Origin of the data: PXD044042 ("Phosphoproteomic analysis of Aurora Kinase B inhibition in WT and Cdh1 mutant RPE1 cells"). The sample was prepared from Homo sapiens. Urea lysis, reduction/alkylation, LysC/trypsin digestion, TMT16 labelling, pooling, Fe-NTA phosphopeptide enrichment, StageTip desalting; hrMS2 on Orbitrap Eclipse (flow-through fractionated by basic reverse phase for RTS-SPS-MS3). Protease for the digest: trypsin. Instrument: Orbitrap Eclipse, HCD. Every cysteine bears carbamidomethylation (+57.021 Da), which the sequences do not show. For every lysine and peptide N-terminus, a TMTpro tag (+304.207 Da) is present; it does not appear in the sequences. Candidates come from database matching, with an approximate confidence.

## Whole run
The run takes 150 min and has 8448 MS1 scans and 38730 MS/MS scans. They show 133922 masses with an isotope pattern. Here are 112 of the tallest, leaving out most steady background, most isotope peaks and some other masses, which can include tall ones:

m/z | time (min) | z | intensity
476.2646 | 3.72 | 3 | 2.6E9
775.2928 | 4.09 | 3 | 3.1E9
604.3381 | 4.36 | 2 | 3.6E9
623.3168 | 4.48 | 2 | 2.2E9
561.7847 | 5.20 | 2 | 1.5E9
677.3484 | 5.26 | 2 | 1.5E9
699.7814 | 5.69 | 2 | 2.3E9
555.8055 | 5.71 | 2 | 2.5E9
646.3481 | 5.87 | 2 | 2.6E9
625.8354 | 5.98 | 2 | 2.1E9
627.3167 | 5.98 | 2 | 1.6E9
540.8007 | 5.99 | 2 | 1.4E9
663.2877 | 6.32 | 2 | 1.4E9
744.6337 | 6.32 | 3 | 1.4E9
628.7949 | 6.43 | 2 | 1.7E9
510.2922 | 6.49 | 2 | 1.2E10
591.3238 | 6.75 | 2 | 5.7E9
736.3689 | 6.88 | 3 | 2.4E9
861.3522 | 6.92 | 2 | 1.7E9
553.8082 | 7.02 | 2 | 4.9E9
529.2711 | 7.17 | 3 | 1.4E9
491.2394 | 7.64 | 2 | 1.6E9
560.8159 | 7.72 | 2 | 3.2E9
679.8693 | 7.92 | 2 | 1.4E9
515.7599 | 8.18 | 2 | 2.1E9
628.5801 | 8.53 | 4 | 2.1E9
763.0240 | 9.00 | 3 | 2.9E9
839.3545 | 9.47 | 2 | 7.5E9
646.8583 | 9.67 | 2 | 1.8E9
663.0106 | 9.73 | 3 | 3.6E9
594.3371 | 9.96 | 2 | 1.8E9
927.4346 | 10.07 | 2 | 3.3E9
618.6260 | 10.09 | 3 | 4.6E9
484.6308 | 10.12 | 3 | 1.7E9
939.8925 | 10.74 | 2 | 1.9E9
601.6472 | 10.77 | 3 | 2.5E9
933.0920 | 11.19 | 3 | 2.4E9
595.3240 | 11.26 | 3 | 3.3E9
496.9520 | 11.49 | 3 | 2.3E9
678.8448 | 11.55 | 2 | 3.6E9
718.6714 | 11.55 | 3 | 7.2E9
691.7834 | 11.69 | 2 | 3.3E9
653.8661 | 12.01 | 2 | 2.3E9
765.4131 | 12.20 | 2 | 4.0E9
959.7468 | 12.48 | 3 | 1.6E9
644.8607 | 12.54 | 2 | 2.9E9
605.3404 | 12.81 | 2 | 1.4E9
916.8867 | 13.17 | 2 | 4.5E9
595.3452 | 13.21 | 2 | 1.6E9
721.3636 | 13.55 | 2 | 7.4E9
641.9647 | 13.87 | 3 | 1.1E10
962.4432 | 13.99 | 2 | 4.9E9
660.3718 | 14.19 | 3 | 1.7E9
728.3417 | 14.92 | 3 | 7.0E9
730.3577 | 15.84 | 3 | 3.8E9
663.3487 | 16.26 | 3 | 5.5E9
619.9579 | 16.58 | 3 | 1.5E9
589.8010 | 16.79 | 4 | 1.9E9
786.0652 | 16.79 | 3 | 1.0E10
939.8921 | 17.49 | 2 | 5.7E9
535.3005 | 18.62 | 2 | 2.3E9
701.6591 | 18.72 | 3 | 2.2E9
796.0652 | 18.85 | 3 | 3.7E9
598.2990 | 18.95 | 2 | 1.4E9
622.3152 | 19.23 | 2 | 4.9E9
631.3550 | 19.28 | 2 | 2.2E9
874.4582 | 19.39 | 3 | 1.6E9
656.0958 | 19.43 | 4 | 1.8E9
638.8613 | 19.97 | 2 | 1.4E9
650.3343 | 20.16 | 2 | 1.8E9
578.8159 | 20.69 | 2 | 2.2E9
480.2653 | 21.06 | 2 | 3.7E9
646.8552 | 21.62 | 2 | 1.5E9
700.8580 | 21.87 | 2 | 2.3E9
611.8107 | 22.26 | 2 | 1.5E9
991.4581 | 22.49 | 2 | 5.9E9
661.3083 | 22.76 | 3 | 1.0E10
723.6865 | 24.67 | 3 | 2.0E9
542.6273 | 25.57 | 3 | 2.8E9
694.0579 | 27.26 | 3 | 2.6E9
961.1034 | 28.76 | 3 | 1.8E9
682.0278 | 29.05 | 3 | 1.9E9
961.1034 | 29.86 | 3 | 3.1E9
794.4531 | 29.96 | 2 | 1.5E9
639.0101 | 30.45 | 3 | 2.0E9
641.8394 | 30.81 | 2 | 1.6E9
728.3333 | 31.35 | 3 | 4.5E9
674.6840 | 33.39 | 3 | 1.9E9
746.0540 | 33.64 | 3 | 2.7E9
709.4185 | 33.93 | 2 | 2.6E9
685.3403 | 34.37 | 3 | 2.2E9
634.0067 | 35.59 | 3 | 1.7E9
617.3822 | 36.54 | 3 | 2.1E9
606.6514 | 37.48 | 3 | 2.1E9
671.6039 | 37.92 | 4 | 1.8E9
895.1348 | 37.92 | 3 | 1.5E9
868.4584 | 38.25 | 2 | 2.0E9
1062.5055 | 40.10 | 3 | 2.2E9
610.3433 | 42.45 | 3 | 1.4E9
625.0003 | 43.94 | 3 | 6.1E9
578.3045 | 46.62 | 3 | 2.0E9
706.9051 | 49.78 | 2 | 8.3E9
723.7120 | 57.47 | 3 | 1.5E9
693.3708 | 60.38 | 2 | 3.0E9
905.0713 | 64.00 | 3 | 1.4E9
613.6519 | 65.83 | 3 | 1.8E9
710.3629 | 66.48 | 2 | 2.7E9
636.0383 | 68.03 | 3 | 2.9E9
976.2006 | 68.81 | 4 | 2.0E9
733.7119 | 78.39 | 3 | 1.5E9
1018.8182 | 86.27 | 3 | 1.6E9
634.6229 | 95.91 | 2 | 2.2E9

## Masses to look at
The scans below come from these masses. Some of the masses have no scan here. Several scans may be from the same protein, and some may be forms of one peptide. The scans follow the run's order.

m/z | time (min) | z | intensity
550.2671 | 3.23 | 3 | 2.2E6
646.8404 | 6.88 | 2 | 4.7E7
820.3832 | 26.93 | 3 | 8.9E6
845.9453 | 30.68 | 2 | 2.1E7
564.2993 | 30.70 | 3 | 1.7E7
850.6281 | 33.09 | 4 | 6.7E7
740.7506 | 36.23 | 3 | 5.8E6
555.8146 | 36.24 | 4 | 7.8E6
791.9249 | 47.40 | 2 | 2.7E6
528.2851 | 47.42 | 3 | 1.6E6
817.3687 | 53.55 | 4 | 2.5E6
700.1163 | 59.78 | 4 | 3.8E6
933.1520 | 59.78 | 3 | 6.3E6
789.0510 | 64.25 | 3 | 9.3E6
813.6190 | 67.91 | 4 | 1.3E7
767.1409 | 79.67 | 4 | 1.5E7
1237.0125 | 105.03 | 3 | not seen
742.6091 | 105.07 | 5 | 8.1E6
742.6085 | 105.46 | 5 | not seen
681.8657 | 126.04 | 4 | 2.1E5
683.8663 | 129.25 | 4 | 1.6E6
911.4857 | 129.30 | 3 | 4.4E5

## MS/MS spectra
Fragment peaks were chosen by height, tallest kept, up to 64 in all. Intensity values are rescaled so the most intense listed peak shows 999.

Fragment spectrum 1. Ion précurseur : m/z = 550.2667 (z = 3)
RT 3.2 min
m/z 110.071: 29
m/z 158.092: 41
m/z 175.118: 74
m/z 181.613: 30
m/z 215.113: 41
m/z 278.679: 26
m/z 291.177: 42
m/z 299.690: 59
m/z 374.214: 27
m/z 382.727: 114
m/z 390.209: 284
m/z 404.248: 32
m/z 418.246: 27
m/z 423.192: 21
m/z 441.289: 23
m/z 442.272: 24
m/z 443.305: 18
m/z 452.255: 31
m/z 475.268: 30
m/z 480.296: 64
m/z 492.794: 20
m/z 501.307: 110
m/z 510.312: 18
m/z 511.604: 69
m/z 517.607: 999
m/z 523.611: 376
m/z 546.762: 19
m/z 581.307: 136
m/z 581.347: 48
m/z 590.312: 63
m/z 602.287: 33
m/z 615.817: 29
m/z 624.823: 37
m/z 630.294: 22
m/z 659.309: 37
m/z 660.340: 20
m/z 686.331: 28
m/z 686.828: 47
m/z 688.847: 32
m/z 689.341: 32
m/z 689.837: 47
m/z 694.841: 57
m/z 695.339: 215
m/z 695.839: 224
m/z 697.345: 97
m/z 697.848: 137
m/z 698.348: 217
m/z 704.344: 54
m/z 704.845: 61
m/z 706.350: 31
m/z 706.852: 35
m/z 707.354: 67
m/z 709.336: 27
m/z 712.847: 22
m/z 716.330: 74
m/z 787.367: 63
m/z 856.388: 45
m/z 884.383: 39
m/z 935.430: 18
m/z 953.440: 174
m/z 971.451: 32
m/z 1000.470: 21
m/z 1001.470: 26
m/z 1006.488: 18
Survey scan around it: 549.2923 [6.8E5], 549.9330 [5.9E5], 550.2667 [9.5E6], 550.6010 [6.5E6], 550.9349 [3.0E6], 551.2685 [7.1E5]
Putative peptide: HRPS(+79.97)AGGPDSAGR - 99%
From: 1-phosphatidylinositol 4,5-bisphosphate phosphodiesterase beta-3 (PLCB3, Q01970)
Peak assignments:
517.607 prec-H3PO4+++
390.209 y4+
953.440 y11-H3PO4+
581.307 b9-H3PO4++
382.727 b4-H3PO4++
716.330 y8+
175.118 y1+
787.367 y9+
299.690 b2++
581.347 b2-NH3+
856.388 y10-H3PO4+
291.177 b2-NH3++
158.092 y1-NH3+
215.113 y2-NH3+
659.309 y7+
624.823 b10-H3PO4++
602.287 y6+
688.847 b12-H3PO4++
475.268 b7-H3PO4++
110.071 immonium H
418.246 b5-H3PO4++
442.272 b1+
630.294 b9++
660.340 b11-H3PO4++

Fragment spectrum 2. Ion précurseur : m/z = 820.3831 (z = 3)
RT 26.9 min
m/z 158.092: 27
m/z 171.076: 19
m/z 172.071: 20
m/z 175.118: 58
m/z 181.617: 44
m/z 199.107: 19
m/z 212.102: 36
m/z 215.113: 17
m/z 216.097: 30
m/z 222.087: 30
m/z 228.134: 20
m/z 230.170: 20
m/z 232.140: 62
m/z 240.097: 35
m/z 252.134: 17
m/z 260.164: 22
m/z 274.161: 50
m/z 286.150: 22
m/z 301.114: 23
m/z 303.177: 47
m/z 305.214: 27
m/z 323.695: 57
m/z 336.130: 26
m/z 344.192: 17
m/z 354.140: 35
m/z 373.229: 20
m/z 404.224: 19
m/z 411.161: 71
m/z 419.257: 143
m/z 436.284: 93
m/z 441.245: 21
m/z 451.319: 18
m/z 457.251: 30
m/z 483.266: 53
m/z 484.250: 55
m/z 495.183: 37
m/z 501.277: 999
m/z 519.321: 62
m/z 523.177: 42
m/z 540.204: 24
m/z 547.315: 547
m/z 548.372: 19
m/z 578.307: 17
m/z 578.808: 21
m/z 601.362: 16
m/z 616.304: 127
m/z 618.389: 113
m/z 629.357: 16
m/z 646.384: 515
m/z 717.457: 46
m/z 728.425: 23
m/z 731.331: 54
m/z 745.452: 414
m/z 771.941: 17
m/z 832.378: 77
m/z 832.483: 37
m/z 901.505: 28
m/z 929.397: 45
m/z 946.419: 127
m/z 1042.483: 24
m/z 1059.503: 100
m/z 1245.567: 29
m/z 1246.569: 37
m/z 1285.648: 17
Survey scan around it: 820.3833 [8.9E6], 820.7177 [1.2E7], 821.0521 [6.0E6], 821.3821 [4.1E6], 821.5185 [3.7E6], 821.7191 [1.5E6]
Putative peptide: NQVVSS(+79.97)TNGELNTDDPTAGR - 80%; or NQVVSST(+79.97)NGELNTDDPTAGR - 15%
From: Isoform 3 of Casein kinase I isoform gamma-3 (CSNK1G3, Q9Y6M4-3) (or a close relative)
Peak assignments (first sequence):
501.277 y5+
547.315 b2+
646.384 b3+
745.452 b4+
419.257 b1+
616.304 y6+
946.419 y9+
618.389 a3+
1059.503 y10+
832.378 y8+
519.321 a2+
232.140 y2+
175.118 y1+
484.250 y5-NH3+
731.331 y7+
483.266 y5-H2O+
303.177 y3+
717.457 a4+
929.397 y9-NH3+
832.483 b5+
1246.569 y12+ 13C
216.097 int TN
1245.567 y12+
901.505 b6-H3PO4+
305.214 whole tag
158.092 y1-NH3+
1042.483 y10-NH3+
301.114 int NGE
728.425 b4-NH3+
286.150 y3-NH3+
172.071 int NG
228.134 int QV
199.107 int PT
404.224 y4+
215.113 y2-NH3+
629.357 b3-NH3+

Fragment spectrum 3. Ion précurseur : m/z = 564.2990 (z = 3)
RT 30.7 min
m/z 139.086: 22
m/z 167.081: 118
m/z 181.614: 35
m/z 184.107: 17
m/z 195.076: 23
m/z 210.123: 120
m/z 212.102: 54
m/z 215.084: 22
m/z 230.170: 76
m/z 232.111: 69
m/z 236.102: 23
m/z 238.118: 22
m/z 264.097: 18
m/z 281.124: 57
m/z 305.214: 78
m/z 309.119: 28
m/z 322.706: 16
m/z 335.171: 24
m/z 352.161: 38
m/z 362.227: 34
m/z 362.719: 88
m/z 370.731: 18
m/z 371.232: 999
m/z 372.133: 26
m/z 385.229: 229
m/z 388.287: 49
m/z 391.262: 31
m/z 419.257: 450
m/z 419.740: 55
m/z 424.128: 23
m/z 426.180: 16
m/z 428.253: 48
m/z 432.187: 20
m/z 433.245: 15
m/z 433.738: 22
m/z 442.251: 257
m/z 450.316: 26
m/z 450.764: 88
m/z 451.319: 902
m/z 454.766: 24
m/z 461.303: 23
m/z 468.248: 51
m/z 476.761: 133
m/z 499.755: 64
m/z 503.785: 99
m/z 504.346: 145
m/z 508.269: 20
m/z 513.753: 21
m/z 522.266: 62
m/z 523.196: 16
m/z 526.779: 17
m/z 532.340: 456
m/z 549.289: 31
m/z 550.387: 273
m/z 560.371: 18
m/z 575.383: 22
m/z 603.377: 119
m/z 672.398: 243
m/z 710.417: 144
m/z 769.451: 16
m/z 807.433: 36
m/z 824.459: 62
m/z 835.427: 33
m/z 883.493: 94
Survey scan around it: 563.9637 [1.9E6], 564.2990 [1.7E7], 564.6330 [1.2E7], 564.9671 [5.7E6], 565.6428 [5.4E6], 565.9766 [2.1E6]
Putative peptide: NLAS(+79.97)PNCVK - 99%
From: E3 ubiquitin-protein ligase Praja-1 (PJA1, Q8NG27)
Peak assignments:
451.319 y1+
532.340 b2+
419.257 b1+
550.387 y2+
672.398 b4-H3PO4+
504.346 a2+
710.417 y3+
603.377 b3+
883.493 b6-H3PO4+
305.214 whole tag
824.459 y4+
212.102 int PN
807.433 y4-NH3+
391.262 a1+
372.133 int PNC
575.383 a3+
184.107 int PN-CO
769.451 b5-H3PO4+

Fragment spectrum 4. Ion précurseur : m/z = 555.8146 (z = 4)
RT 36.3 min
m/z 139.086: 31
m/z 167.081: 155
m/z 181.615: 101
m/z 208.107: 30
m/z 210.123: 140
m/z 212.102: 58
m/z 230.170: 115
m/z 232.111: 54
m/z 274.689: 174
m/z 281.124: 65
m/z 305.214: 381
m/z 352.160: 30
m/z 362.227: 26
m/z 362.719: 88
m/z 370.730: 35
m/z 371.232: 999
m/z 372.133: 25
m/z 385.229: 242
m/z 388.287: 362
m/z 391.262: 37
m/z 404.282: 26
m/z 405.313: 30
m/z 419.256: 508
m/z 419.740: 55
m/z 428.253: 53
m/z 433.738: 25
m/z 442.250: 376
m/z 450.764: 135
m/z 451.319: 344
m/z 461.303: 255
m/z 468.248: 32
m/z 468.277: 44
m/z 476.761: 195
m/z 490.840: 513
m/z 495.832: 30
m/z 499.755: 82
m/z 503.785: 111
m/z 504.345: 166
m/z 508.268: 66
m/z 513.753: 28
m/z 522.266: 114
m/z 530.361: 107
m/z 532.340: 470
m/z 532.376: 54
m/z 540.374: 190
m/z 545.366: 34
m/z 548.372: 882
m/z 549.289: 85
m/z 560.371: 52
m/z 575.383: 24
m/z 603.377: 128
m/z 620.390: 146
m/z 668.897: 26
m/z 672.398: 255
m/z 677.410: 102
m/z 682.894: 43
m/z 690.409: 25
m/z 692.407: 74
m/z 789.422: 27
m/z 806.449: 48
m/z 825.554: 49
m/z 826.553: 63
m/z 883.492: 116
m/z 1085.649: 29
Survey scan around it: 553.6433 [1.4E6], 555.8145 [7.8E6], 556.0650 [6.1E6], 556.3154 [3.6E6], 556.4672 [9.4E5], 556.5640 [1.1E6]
Compared with scan 3, this peptide measures about 529.35 Da heavier. Shared peaks include scan 3's b1+, b2+, b3+ and y1+.
Putative peptide: NLAS(+79.97)PNCVKPK - 99%
From: E3 ubiquitin-protein ligase Praja-1 (PJA1, Q8NG27)
Peak assignments:
548.372 y2+
490.840 y3++
419.256 b1+
532.340 b2+
305.214 whole tag
451.319 y1+
672.398 b4-H3PO4+
540.374 y4++
274.689 y2++
504.345 a2+
620.390 y5++
603.377 b3+
883.492 b6-H3PO4+
530.361 y2-H2O+
677.410 y6++
692.407 int CVK
212.102 int PN
532.376 int VK
806.449 int NCVK
391.262 a1+
668.897 y6-NH3++
372.133 int PNC
575.383 a3+

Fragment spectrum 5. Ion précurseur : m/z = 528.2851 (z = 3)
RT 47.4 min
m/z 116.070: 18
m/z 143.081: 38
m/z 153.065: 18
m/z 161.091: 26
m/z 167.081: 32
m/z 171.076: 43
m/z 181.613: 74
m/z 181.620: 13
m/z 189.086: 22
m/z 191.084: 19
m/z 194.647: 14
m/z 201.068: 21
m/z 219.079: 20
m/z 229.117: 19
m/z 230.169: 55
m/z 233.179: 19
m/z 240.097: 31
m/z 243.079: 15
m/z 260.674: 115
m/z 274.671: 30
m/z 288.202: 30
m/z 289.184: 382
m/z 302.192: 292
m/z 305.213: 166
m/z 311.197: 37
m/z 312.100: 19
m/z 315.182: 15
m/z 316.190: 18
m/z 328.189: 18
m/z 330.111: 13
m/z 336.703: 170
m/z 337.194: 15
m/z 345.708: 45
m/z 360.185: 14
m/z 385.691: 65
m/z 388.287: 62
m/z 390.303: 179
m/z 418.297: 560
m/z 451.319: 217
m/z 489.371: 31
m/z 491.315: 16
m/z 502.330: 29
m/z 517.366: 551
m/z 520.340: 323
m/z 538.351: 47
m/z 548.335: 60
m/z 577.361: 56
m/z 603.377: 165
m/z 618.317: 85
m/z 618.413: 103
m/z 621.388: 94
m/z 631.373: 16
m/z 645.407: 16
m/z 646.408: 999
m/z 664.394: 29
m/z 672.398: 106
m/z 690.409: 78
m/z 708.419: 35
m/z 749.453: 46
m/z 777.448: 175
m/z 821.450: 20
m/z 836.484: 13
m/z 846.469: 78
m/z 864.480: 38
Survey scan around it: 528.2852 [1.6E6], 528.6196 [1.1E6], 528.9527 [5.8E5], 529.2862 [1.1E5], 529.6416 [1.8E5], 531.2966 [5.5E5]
Putative peptide: IVEMSTS(+79.97)K - 98%
From: Eukaryotic translation initiation factor 5A-1 (EIF5A, P63241) (or a close relative)
Peak assignments:
646.408 b3+
418.297 b1+
517.366 b2+
520.340 y2-H3PO4+
451.319 y1+
390.303 a1+
777.448 b4+
305.213 whole tag
260.674 y2-H3PO4++
618.413 a3+
621.388 y3-H3PO4+
618.317 y2+
846.469 b5-H2O+
749.453 a4+
171.076 int ST-H2O
864.480 b5+
311.197 y3-H3PO4++
708.419 y4-H3PO4+
489.371 a2+
161.091 int ST-CO
189.086 int ST
201.068 int MS-H2O
219.079 int MS
229.117 int VE
191.084 int MS-CO
360.185 y3++
836.484 a5+

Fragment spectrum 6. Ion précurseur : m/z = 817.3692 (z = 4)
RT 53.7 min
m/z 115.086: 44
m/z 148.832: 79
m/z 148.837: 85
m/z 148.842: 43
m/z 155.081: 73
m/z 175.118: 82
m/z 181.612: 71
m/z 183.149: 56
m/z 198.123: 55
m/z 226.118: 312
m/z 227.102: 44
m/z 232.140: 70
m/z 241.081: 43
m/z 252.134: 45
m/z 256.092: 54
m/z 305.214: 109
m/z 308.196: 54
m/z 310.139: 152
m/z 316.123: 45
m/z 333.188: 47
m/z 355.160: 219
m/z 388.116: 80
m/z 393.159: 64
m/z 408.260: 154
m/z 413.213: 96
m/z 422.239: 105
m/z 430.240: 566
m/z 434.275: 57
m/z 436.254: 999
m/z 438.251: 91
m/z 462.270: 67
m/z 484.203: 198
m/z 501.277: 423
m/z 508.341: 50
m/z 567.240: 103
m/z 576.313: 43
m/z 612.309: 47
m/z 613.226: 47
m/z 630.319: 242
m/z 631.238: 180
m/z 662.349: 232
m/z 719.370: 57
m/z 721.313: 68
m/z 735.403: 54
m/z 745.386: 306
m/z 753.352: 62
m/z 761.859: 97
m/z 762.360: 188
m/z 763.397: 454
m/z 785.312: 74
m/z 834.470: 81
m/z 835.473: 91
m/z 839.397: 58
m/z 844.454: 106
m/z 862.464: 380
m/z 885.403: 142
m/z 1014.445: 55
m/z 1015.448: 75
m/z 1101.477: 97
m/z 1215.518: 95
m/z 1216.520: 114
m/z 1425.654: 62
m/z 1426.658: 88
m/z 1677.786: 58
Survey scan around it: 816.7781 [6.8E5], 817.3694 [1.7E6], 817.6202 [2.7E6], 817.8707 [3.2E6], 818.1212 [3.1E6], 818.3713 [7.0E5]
Putative peptide: MPETVPQEEM(+15.99)PGPPLNSES(+79.97)GEEAPTGR - 98%
From: DNA-directed RNA polymerase I subunit RPA34 (POLR1G, O15446)
Peak assignments:
436.254 b1+
430.240 y4+
763.397 b4+
501.277 y5+
862.464 b5+
226.118 int PQ
745.386 b4-H2O+
630.319 y6+
662.349 b3+
355.160 int PQE
484.203 int PQEE
631.238 int PQEEM(+15.99)
408.260 a1+
885.403 y9-H3PO4+
1216.520 y12-H3PO4+ 13C
305.214 whole tag
844.454 b5-H2O+
422.239 int PPLN
1101.477 y11-H3PO4+
761.859 y15-H3PO4++
413.213 y4-NH3+
1215.518 y12-H3PO4+
1426.658 y14-H3PO4+ 13C
175.118 y1+
834.470 a5+
155.081 int PG
232.140 y2+
462.270 int PGPPL
1425.654 y14-H3PO4+
198.123 int PQ-CO
1014.445 y10-H3PO4+
735.403 a4+
308.196 int PPL
612.309 y6-H2O+
333.188 y3+
252.134 int PGP
227.102 int PE
576.313 int PGPPLN

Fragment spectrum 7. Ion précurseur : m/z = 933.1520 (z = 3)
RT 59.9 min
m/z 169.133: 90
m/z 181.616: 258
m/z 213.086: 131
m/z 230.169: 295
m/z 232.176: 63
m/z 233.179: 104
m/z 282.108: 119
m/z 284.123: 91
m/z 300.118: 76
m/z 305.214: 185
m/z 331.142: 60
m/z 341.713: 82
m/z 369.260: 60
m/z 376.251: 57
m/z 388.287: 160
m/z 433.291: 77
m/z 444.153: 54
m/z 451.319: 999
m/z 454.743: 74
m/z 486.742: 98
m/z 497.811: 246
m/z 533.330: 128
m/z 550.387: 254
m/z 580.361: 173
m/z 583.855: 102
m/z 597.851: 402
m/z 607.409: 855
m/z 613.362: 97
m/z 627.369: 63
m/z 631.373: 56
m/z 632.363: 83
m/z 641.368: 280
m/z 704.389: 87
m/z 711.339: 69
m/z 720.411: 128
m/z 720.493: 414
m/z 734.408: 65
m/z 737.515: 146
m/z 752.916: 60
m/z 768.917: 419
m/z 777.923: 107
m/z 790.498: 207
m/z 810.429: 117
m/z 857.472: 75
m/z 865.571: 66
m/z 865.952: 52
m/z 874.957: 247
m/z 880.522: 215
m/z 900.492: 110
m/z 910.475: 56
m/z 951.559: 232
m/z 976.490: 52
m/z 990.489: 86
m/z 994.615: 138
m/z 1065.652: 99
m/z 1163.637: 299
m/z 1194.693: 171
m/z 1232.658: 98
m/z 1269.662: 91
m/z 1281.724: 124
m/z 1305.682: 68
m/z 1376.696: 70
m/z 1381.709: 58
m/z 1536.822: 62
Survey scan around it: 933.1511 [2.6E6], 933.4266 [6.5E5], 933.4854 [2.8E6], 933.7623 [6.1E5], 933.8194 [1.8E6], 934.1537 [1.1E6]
Putative peptide: KQEAESWS(+79.97)PDACLGVK - 99%
From: Rab5 GDP/GTP exchange factor (RABGEF1, Q9UJ41)
Peak assignments:
451.319 y1+
607.409 y3+
768.917 b8-H3PO4++
720.493 y4+
597.851 b5++
1163.637 y8+
641.368 b6++
550.387 y2+
874.957 b10-H3PO4++
497.811 b3++
951.559 y6+
880.522 y5+
305.214 whole tag
1194.693 b5+
737.515 b1+
994.615 b3+
213.086 int PD
533.330 b4++
1281.724 b6+
900.492 prec-H3PO4+++
1065.652 b4+
1232.658 y9-H3PO4+
284.123 int PDA
990.489 b12-H3PO4++
632.363 b6-H2O++
433.291 b2++
865.571 b2+
734.408 b7++
1536.822 b8-H3PO4+
369.260 b1++
331.142 int CLG
910.475 b11-H3PO4++
444.153 int PDAC

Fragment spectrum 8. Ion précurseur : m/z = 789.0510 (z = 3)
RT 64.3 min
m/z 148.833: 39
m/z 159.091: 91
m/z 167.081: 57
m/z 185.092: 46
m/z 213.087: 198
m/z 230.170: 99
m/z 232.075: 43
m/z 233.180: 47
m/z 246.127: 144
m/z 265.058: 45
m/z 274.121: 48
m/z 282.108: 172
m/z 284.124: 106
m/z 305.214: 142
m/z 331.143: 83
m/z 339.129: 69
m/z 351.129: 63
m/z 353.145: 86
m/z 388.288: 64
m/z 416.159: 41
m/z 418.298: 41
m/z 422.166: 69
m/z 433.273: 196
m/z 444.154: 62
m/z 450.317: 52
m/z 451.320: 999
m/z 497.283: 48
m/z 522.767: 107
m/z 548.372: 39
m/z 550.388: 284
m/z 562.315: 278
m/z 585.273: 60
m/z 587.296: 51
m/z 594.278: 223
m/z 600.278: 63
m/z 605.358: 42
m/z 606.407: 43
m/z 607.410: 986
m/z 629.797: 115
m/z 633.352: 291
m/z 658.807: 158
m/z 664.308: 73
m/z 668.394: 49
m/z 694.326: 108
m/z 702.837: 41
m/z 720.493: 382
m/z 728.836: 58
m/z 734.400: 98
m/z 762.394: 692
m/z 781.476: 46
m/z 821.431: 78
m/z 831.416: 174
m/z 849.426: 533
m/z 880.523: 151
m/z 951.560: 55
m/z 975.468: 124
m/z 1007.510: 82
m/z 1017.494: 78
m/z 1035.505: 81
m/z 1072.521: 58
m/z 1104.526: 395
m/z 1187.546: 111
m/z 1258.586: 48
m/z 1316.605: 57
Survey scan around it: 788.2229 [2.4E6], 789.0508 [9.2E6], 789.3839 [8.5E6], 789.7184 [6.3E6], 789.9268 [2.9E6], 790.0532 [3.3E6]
Relative to scan 7, this peptide measures about 432.30 Da lighter. Recurring here: scan 7's y1+, y2+, y3+, y4+, y5+ and y6+. Shifted by that mass: scan 7's b2+ to 433.273 (b1+ here), b3+ to 562.315 (b2+ here), b4+ to 633.352 (b3+ here), b5+ to 762.394 (b4+ here), b6+ to 849.426 (b5+ here).
Putative peptide: QEAESWS(+79.97)PDACLGVK - 99%
From: Rab5 GDP/GTP exchange factor (RABGEF1, Q9UJ41)
Peak assignments:
451.320 y1+
607.410 y3+
762.394 b4+
849.426 b5+
1104.526 b7-H3PO4+
720.493 y4+
633.352 b3+
550.388 y2+
562.315 b2+
213.087 int PD
433.273 b1+
831.416 b5-H2O+
880.523 y5+
246.127 int CL-CO
305.214 whole tag
284.124 int PDA
734.400 a4+
159.091 immonium W
331.143 int CLG
1007.510 a6+
1035.505 b6+
821.431 a5+
1017.494 b6-H2O+
444.154 int PDAC
1316.605 b9-H3PO4+
951.560 y6+
274.121 int CL
185.092 int PD-CO
265.058 int S(+79.97)P
232.075 int AC
605.358 a3+

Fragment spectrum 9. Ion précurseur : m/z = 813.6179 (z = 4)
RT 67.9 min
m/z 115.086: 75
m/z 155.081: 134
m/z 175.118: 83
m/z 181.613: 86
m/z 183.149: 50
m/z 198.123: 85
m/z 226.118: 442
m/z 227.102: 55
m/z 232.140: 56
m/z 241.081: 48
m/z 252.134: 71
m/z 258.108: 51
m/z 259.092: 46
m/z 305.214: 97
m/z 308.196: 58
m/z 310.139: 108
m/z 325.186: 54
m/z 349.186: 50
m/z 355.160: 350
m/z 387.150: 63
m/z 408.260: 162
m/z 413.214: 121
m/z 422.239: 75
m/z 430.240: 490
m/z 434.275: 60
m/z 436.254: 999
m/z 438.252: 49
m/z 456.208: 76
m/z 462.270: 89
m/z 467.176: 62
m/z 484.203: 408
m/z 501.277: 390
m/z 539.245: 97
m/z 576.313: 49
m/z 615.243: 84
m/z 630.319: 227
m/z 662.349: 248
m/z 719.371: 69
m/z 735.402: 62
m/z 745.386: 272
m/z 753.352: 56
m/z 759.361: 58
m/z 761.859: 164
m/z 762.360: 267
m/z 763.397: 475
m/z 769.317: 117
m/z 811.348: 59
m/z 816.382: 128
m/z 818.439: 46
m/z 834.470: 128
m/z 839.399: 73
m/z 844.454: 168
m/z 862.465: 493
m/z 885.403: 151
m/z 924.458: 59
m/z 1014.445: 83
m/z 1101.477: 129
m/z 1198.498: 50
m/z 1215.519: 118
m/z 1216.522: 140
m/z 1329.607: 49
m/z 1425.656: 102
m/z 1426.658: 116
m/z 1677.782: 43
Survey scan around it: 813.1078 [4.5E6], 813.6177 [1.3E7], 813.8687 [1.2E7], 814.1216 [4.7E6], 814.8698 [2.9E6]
Putative peptide: MPETVPQEEMPGPPLNSES(+79.97)GEEAPTGR isolated at M+1 - 95%
From: DNA-directed RNA polymerase I subunit RPA34 (POLR1G, O15446)
Peak assignments:
436.254 b1+
862.465 b5+
430.240 y4+
763.397 b4+
226.118 int PQ
484.203 int PQEE
501.277 y5+
355.160 int PQE
745.386 b4-H2O+
762.360 y15-H3PO4++ 13C
662.349 b3+
630.319 y6+
844.454 b5-H2O+
761.859 y15-H3PO4++
408.260 a1+
885.403 y9-H3PO4+
1216.522 y12-H3PO4+ 13C
155.081 int PG
1101.477 y11-H3PO4+
816.382 y8+
834.470 a5+
413.214 y4-NH3+
1215.519 y12-H3PO4+
1426.658 y14-H3PO4+ 13C
1425.656 y14-H3PO4+
305.214 whole tag
462.270 int PGPPL
198.123 int PQ-CO
615.243 int PQEEM
175.118 y1+
1014.445 y10-H3PO4+
422.239 int PPLN
252.134 int PGP
387.150 int QEE
735.402 a4+
308.196 int PPL
759.361 y7+
232.140 y2+
227.102 int PE
325.186 int VPQ
258.108 int QE
349.186 int PGPP
576.313 int PGPPLN
241.081 int EE-H2O
259.092 int EE

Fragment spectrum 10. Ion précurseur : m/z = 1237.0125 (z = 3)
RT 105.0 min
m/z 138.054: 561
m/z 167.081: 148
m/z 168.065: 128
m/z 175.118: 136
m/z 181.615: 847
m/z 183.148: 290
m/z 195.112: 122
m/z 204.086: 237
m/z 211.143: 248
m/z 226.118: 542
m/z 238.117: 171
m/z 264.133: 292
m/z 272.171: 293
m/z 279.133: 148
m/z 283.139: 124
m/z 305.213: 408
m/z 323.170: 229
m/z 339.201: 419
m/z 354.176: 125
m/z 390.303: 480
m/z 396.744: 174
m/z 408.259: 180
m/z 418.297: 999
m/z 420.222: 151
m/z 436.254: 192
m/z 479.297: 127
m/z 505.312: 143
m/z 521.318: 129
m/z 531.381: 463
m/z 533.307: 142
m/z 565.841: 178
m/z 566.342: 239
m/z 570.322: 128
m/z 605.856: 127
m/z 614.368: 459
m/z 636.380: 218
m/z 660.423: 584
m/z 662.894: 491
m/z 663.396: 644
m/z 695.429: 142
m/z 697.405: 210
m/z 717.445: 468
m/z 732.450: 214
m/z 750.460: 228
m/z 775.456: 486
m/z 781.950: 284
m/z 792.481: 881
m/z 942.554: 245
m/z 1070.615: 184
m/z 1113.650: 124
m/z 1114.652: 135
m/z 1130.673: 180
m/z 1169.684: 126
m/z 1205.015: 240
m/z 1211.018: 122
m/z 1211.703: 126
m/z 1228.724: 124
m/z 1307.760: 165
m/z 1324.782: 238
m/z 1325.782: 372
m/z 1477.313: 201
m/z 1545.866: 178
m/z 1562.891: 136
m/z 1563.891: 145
Putative peptide: ILEGPQQSLSGSPLQPIPAS(+79.97)PPPQIPPGLRPR - 75%; or ILEGPQQS(+79.97)LSGSPLQPIPASPPPQIPPGLRPR - 10%; or ILEGPQQSLSGS(+79.97)PLQPIPASPPPQIPPGLRPR - 5%
From: DNA-directed RNA polymerase I subunit RPA34 (POLR1G, O15446)
Peak assignments (first sequence):
418.297 b1+
792.481 y7+
663.396 y12++ 13C
660.423 b3+
226.118 int PQ
662.894 y12++
775.456 y7-NH3+
390.303 a1+
717.445 b4+
531.381 b2+
614.368 y11++
339.201 int PLQ
305.213 whole tag
1325.782 y12+ 13C
272.171 y2+
183.148 int PL-CO
211.143 int PL
942.554 b6+
566.342 y10++ 13C
1324.782 y12+
323.170 int PPQ
697.405 y13-H3PO4++
436.254 int PLQP
1070.615 b7+
1130.673 y10+
565.841 y10++
396.744 y7++
1307.760 y12-NH3+
420.222 int PPPQ
533.307 int PPPQI
695.429 y6+
175.118 y1+
1114.652 y10-NH3+ 13C
521.318 int PPGLR
605.856 y11-NH3++
354.176 int PQQ
1113.650 y10-NH3+
283.139 int GPQ
195.112 int PP

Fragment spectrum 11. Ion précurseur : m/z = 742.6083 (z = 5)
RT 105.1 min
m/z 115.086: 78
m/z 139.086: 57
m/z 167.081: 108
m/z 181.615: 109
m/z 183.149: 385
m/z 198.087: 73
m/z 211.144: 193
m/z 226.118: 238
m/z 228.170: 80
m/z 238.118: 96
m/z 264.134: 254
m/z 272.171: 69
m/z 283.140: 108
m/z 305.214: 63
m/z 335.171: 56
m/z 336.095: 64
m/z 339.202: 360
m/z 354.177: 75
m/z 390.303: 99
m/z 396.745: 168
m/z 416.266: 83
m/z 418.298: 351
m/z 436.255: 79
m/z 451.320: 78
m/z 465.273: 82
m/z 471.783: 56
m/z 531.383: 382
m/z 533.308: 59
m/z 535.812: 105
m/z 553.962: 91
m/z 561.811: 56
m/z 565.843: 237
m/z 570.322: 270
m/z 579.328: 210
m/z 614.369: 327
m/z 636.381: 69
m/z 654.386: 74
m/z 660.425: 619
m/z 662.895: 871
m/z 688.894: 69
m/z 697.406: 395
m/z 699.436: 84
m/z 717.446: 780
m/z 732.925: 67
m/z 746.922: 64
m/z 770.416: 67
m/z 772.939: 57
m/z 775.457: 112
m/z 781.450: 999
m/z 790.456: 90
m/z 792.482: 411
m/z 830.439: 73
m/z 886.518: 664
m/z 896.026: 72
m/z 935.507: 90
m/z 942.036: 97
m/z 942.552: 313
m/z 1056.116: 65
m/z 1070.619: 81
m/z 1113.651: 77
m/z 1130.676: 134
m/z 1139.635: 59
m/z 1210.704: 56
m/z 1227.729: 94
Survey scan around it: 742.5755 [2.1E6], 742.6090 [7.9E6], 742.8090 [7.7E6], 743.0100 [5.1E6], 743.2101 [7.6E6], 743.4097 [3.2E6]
Putative peptide: ILEGPQQSLSGSPLQPIPAS(+79.97)PPPQIPPGLRPR - 90%
From: DNA-directed RNA polymerase I subunit RPA34 (POLR1G, O15446)
Peak assignments:
781.450 y15-H3PO4++
662.895 y12++
717.446 b4+
886.518 y17-H3PO4++
660.425 b3+
792.482 y7+
697.406 y13-H3PO4++
183.149 int PL-CO
531.383 b2+
339.202 int PLQ
418.298 b1+
614.369 y11++
942.552 b6+
226.118 int PQ
565.843 y10++
211.144 int PL
396.745 y7++
1130.676 y10+
775.457 y7-NH3+
283.140 int GPQ
390.303 a1+
1227.729 y11+
553.962 y15+++
935.507 y17++
699.436 b4-H2O+
1070.619 b7+
436.255 int PLQP
1113.651 y10-NH3+
354.177 int PQQ
654.386 y12-NH3++
830.439 y15++
272.171 y2+
732.925 y14-H3PO4++
336.095 int PAS(+79.97)
305.214 whole tag
1139.635 b8-H2O+
533.308 int PPPQI
1210.704 y11-NH3+

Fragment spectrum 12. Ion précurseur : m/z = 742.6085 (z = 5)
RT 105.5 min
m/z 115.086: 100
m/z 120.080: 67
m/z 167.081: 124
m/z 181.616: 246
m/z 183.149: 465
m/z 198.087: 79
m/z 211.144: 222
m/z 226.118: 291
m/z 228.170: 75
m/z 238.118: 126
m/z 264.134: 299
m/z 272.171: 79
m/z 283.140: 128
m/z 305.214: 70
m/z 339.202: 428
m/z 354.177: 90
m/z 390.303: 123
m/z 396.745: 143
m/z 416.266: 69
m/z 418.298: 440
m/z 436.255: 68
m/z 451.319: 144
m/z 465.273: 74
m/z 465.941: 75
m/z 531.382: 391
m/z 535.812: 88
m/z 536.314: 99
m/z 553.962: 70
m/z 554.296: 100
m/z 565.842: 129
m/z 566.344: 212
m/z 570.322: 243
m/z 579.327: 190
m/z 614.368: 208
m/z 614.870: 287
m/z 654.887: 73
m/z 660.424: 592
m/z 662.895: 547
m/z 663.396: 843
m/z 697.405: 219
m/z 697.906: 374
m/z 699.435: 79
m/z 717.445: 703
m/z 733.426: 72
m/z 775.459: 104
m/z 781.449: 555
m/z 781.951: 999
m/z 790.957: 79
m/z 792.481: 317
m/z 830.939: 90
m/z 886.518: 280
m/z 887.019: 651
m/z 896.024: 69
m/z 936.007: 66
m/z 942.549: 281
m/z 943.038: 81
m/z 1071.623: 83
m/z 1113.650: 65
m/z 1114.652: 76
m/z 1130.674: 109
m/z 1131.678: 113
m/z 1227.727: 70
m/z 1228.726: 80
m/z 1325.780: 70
Same precursor as scan 11 and at about the same time. Recurring here: scan 11's y7+, y7++, y10+, y10++, y11+, y11++, y12++ and y15+++.
Putative peptide: ILEGPQQSLSGSPLQPIPAS(+79.97)PPPQIPPGLRPR - 90%
From: DNA-directed RNA polymerase I subunit RPA34 (POLR1G, O15446)
Peak assignments:
781.951 y15-H3PO4++ 13C
663.396 y12++ 13C
717.445 b4+
660.424 b3+
781.449 y15-H3PO4++
662.895 y12++
418.298 b1+
339.202 int PLQ
531.382 b2+
792.481 y7+
614.870 y11++ 13C
942.549 b6+
886.518 y17-H3PO4++
697.405 y13-H3PO4++
614.368 y11++
396.745 y7++
565.842 y10++
283.140 int GPQ
390.303 a1+
1131.678 y10+ 13C
1130.674 y10+
775.459 y7-NH3+
554.296 int PQQSL
354.177 int PQQ
1228.726 y11+ 13C
699.435 b4-H2O+
272.171 y2+
1114.652 y10-NH3+ 13C
305.214 whole tag
1227.727 y11+
553.962 y15+++
436.255 int PLQP
1113.650 y10-NH3+

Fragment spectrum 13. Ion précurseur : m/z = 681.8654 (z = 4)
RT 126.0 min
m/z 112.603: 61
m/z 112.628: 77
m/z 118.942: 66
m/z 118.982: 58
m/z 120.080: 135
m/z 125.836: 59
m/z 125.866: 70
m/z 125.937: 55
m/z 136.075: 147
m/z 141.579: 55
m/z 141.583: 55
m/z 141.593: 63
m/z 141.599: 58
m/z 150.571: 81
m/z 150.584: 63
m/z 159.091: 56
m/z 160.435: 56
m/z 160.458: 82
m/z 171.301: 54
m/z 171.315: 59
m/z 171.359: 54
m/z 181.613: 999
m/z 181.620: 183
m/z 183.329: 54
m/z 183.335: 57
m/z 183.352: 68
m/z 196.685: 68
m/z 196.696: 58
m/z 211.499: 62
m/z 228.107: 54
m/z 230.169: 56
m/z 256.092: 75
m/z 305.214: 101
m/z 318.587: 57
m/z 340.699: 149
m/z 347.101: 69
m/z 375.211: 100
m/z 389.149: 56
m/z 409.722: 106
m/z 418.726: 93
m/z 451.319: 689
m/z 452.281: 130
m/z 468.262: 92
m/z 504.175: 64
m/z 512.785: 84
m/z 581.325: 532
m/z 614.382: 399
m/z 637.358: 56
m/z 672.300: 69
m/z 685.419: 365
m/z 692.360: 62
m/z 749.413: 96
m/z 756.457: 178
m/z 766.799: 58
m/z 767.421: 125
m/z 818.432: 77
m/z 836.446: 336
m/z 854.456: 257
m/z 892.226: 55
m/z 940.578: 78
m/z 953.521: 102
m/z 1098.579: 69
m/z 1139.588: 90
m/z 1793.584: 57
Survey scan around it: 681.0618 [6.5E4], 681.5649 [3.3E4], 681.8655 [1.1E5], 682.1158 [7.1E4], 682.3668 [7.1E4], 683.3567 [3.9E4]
Putative peptide: FEVSSVADCLDSAVALAAYK - 99%
From: Peroxisomal acyl-coenzyme A oxidase 3 (ACOX3, O15254)
Peak assignments:
451.319 y1+
581.325 b2+
614.382 y2+
685.419 y3+
836.446 b5-H2O+
854.456 b5+
756.457 y4+
136.075 immonium Y
120.080 immonium F
452.281 b1+
767.421 b4+
953.521 b6+
305.214 whole tag
749.413 b4-H2O+
1139.588 b8+
940.578 y6+
347.101 int ADC
504.175 int DCLD
389.149 int DCL

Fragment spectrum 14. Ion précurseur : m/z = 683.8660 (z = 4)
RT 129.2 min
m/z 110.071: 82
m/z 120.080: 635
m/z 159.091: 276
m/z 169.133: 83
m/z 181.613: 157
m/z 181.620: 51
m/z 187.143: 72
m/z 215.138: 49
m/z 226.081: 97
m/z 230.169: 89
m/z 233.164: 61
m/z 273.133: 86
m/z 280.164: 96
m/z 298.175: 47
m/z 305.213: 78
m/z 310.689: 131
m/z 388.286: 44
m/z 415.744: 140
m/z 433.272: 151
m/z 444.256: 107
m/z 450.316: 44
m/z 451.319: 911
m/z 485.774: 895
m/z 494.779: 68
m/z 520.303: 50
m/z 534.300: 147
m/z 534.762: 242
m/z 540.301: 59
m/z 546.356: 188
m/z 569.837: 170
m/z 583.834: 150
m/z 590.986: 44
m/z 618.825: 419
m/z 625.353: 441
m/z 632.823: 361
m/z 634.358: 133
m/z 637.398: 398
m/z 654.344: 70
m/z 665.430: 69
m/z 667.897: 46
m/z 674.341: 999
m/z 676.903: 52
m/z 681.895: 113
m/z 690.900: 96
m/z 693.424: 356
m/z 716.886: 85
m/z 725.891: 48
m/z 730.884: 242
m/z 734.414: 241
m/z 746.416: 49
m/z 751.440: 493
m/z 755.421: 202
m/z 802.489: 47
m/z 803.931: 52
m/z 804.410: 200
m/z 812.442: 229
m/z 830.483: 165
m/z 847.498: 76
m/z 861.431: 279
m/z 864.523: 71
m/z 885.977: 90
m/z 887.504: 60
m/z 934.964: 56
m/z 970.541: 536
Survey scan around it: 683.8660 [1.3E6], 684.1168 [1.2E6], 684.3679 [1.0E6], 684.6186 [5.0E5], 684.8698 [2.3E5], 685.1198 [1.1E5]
Putative peptide: QLFHGT(+79.97)PVTIENFLNWK - 99%
From: RWD domain-containing protein 1 (RWDD1, Q9H446)
Peak assignments:
674.341 b9-H2O++
451.319 y1+
485.774 b6-H3PO4++
120.080 immonium F
970.541 b6-H3PO4+
751.440 y3+
637.398 y2+
632.823 b8++
693.424 b3+
861.431 b12++
159.091 immonium W
534.762 b6++
730.884 b10-H2O++
734.414 y3-NH3+
812.442 b12-H3PO4++
755.421 b11-H3PO4++
804.410 b11++
546.356 b2+
830.483 b4+
433.272 b1+
583.834 b8-H3PO4++
534.300 b7-H3PO4++
415.744 b4++
634.358 b9-H3PO4++
310.689 y2-NH3++
444.256 b5++
690.900 b10-H3PO4++
280.164 int PVT-H2O
885.977 b13-H3PO4++
110.071 immonium H
305.213 whole tag
847.498 y4-NH3+
187.143 int TI-CO
864.523 y4+
654.344 int PVTIEN
665.430 a3+
887.504 b5+
540.301 int PVTIE
934.964 b13++
215.138 int TI
298.175 int PVT
802.489 a4+

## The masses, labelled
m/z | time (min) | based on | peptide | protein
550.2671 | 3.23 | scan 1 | HRPS(+79.97)AGGPDSAGR | PLCB3
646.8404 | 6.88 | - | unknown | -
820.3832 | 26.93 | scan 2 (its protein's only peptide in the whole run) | NQVVSS(+79.97)TNGELNTDDPTAGR (site uncertain) | CSNK1G3 (or a close relative) (rests on one peptide)
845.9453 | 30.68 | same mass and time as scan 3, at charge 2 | NLAS(+79.97)PNCVK | PJA1
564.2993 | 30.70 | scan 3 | NLAS(+79.97)PNCVK | PJA1
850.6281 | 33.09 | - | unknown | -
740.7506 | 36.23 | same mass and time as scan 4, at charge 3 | NLAS(+79.97)PNCVKPK | PJA1
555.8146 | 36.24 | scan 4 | NLAS(+79.97)PNCVKPK | PJA1
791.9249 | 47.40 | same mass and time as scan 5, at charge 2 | IVEMSTS(+79.97)K | EIF5A (or a close relative)
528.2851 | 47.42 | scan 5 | IVEMSTS(+79.97)K | EIF5A (or a close relative)
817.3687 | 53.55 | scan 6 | MPETVPQEEM(+15.99)PGPPLNSES(+79.97)GEEAPTGR | POLR1G
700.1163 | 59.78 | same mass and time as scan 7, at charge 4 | KQEAESWS(+79.97)PDACLGVK | RABGEF1
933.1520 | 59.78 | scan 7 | KQEAESWS(+79.97)PDACLGVK | RABGEF1
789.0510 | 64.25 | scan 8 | QEAESWS(+79.97)PDACLGVK | RABGEF1
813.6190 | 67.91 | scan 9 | MPETVPQEEMPGPPLNSES(+79.97)GEEAPTGR isolated at M+1 | POLR1G
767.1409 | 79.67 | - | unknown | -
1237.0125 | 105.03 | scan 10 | ILEGPQQSLSGSPLQPIPAS(+79.97)PPPQIPPGLRPR (site uncertain) | POLR1G
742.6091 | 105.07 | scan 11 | ILEGPQQSLSGSPLQPIPAS(+79.97)PPPQIPPGLRPR | POLR1G
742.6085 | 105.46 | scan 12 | ILEGPQQSLSGSPLQPIPAS(+79.97)PPPQIPPGLRPR | POLR1G
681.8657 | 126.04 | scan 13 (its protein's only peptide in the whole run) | FEVSSVADCLDSAVALAAYK | ACOX3 (rests on one peptide)
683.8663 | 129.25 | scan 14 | QLFHGT(+79.97)PVTIENFLNWK | RWDD1
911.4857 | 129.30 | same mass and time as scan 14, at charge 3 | QLFHGT(+79.97)PVTIENFLNWK | RWDD1

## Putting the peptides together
- Scans 3 and 4: 2 peptides of E3 ubiquitin-protein ligase Praja-1 (PJA1, Q8NG27). These scans cover residues 262-272 of its 643 residues.
- Scans 6, 9, 10, 11 and 12: 2 peptides of DNA-directed RNA polymerase I subunit RPA34 (POLR1G, O15446). These scans cover residues 117-148 and 472-498 of its 510 residues.
- Scans 7 and 8: 2 peptides of Rab5 GDP/GTP exchange factor (RABGEF1, Q9UJ41). These scans cover residues 393-408 of its 491 residues.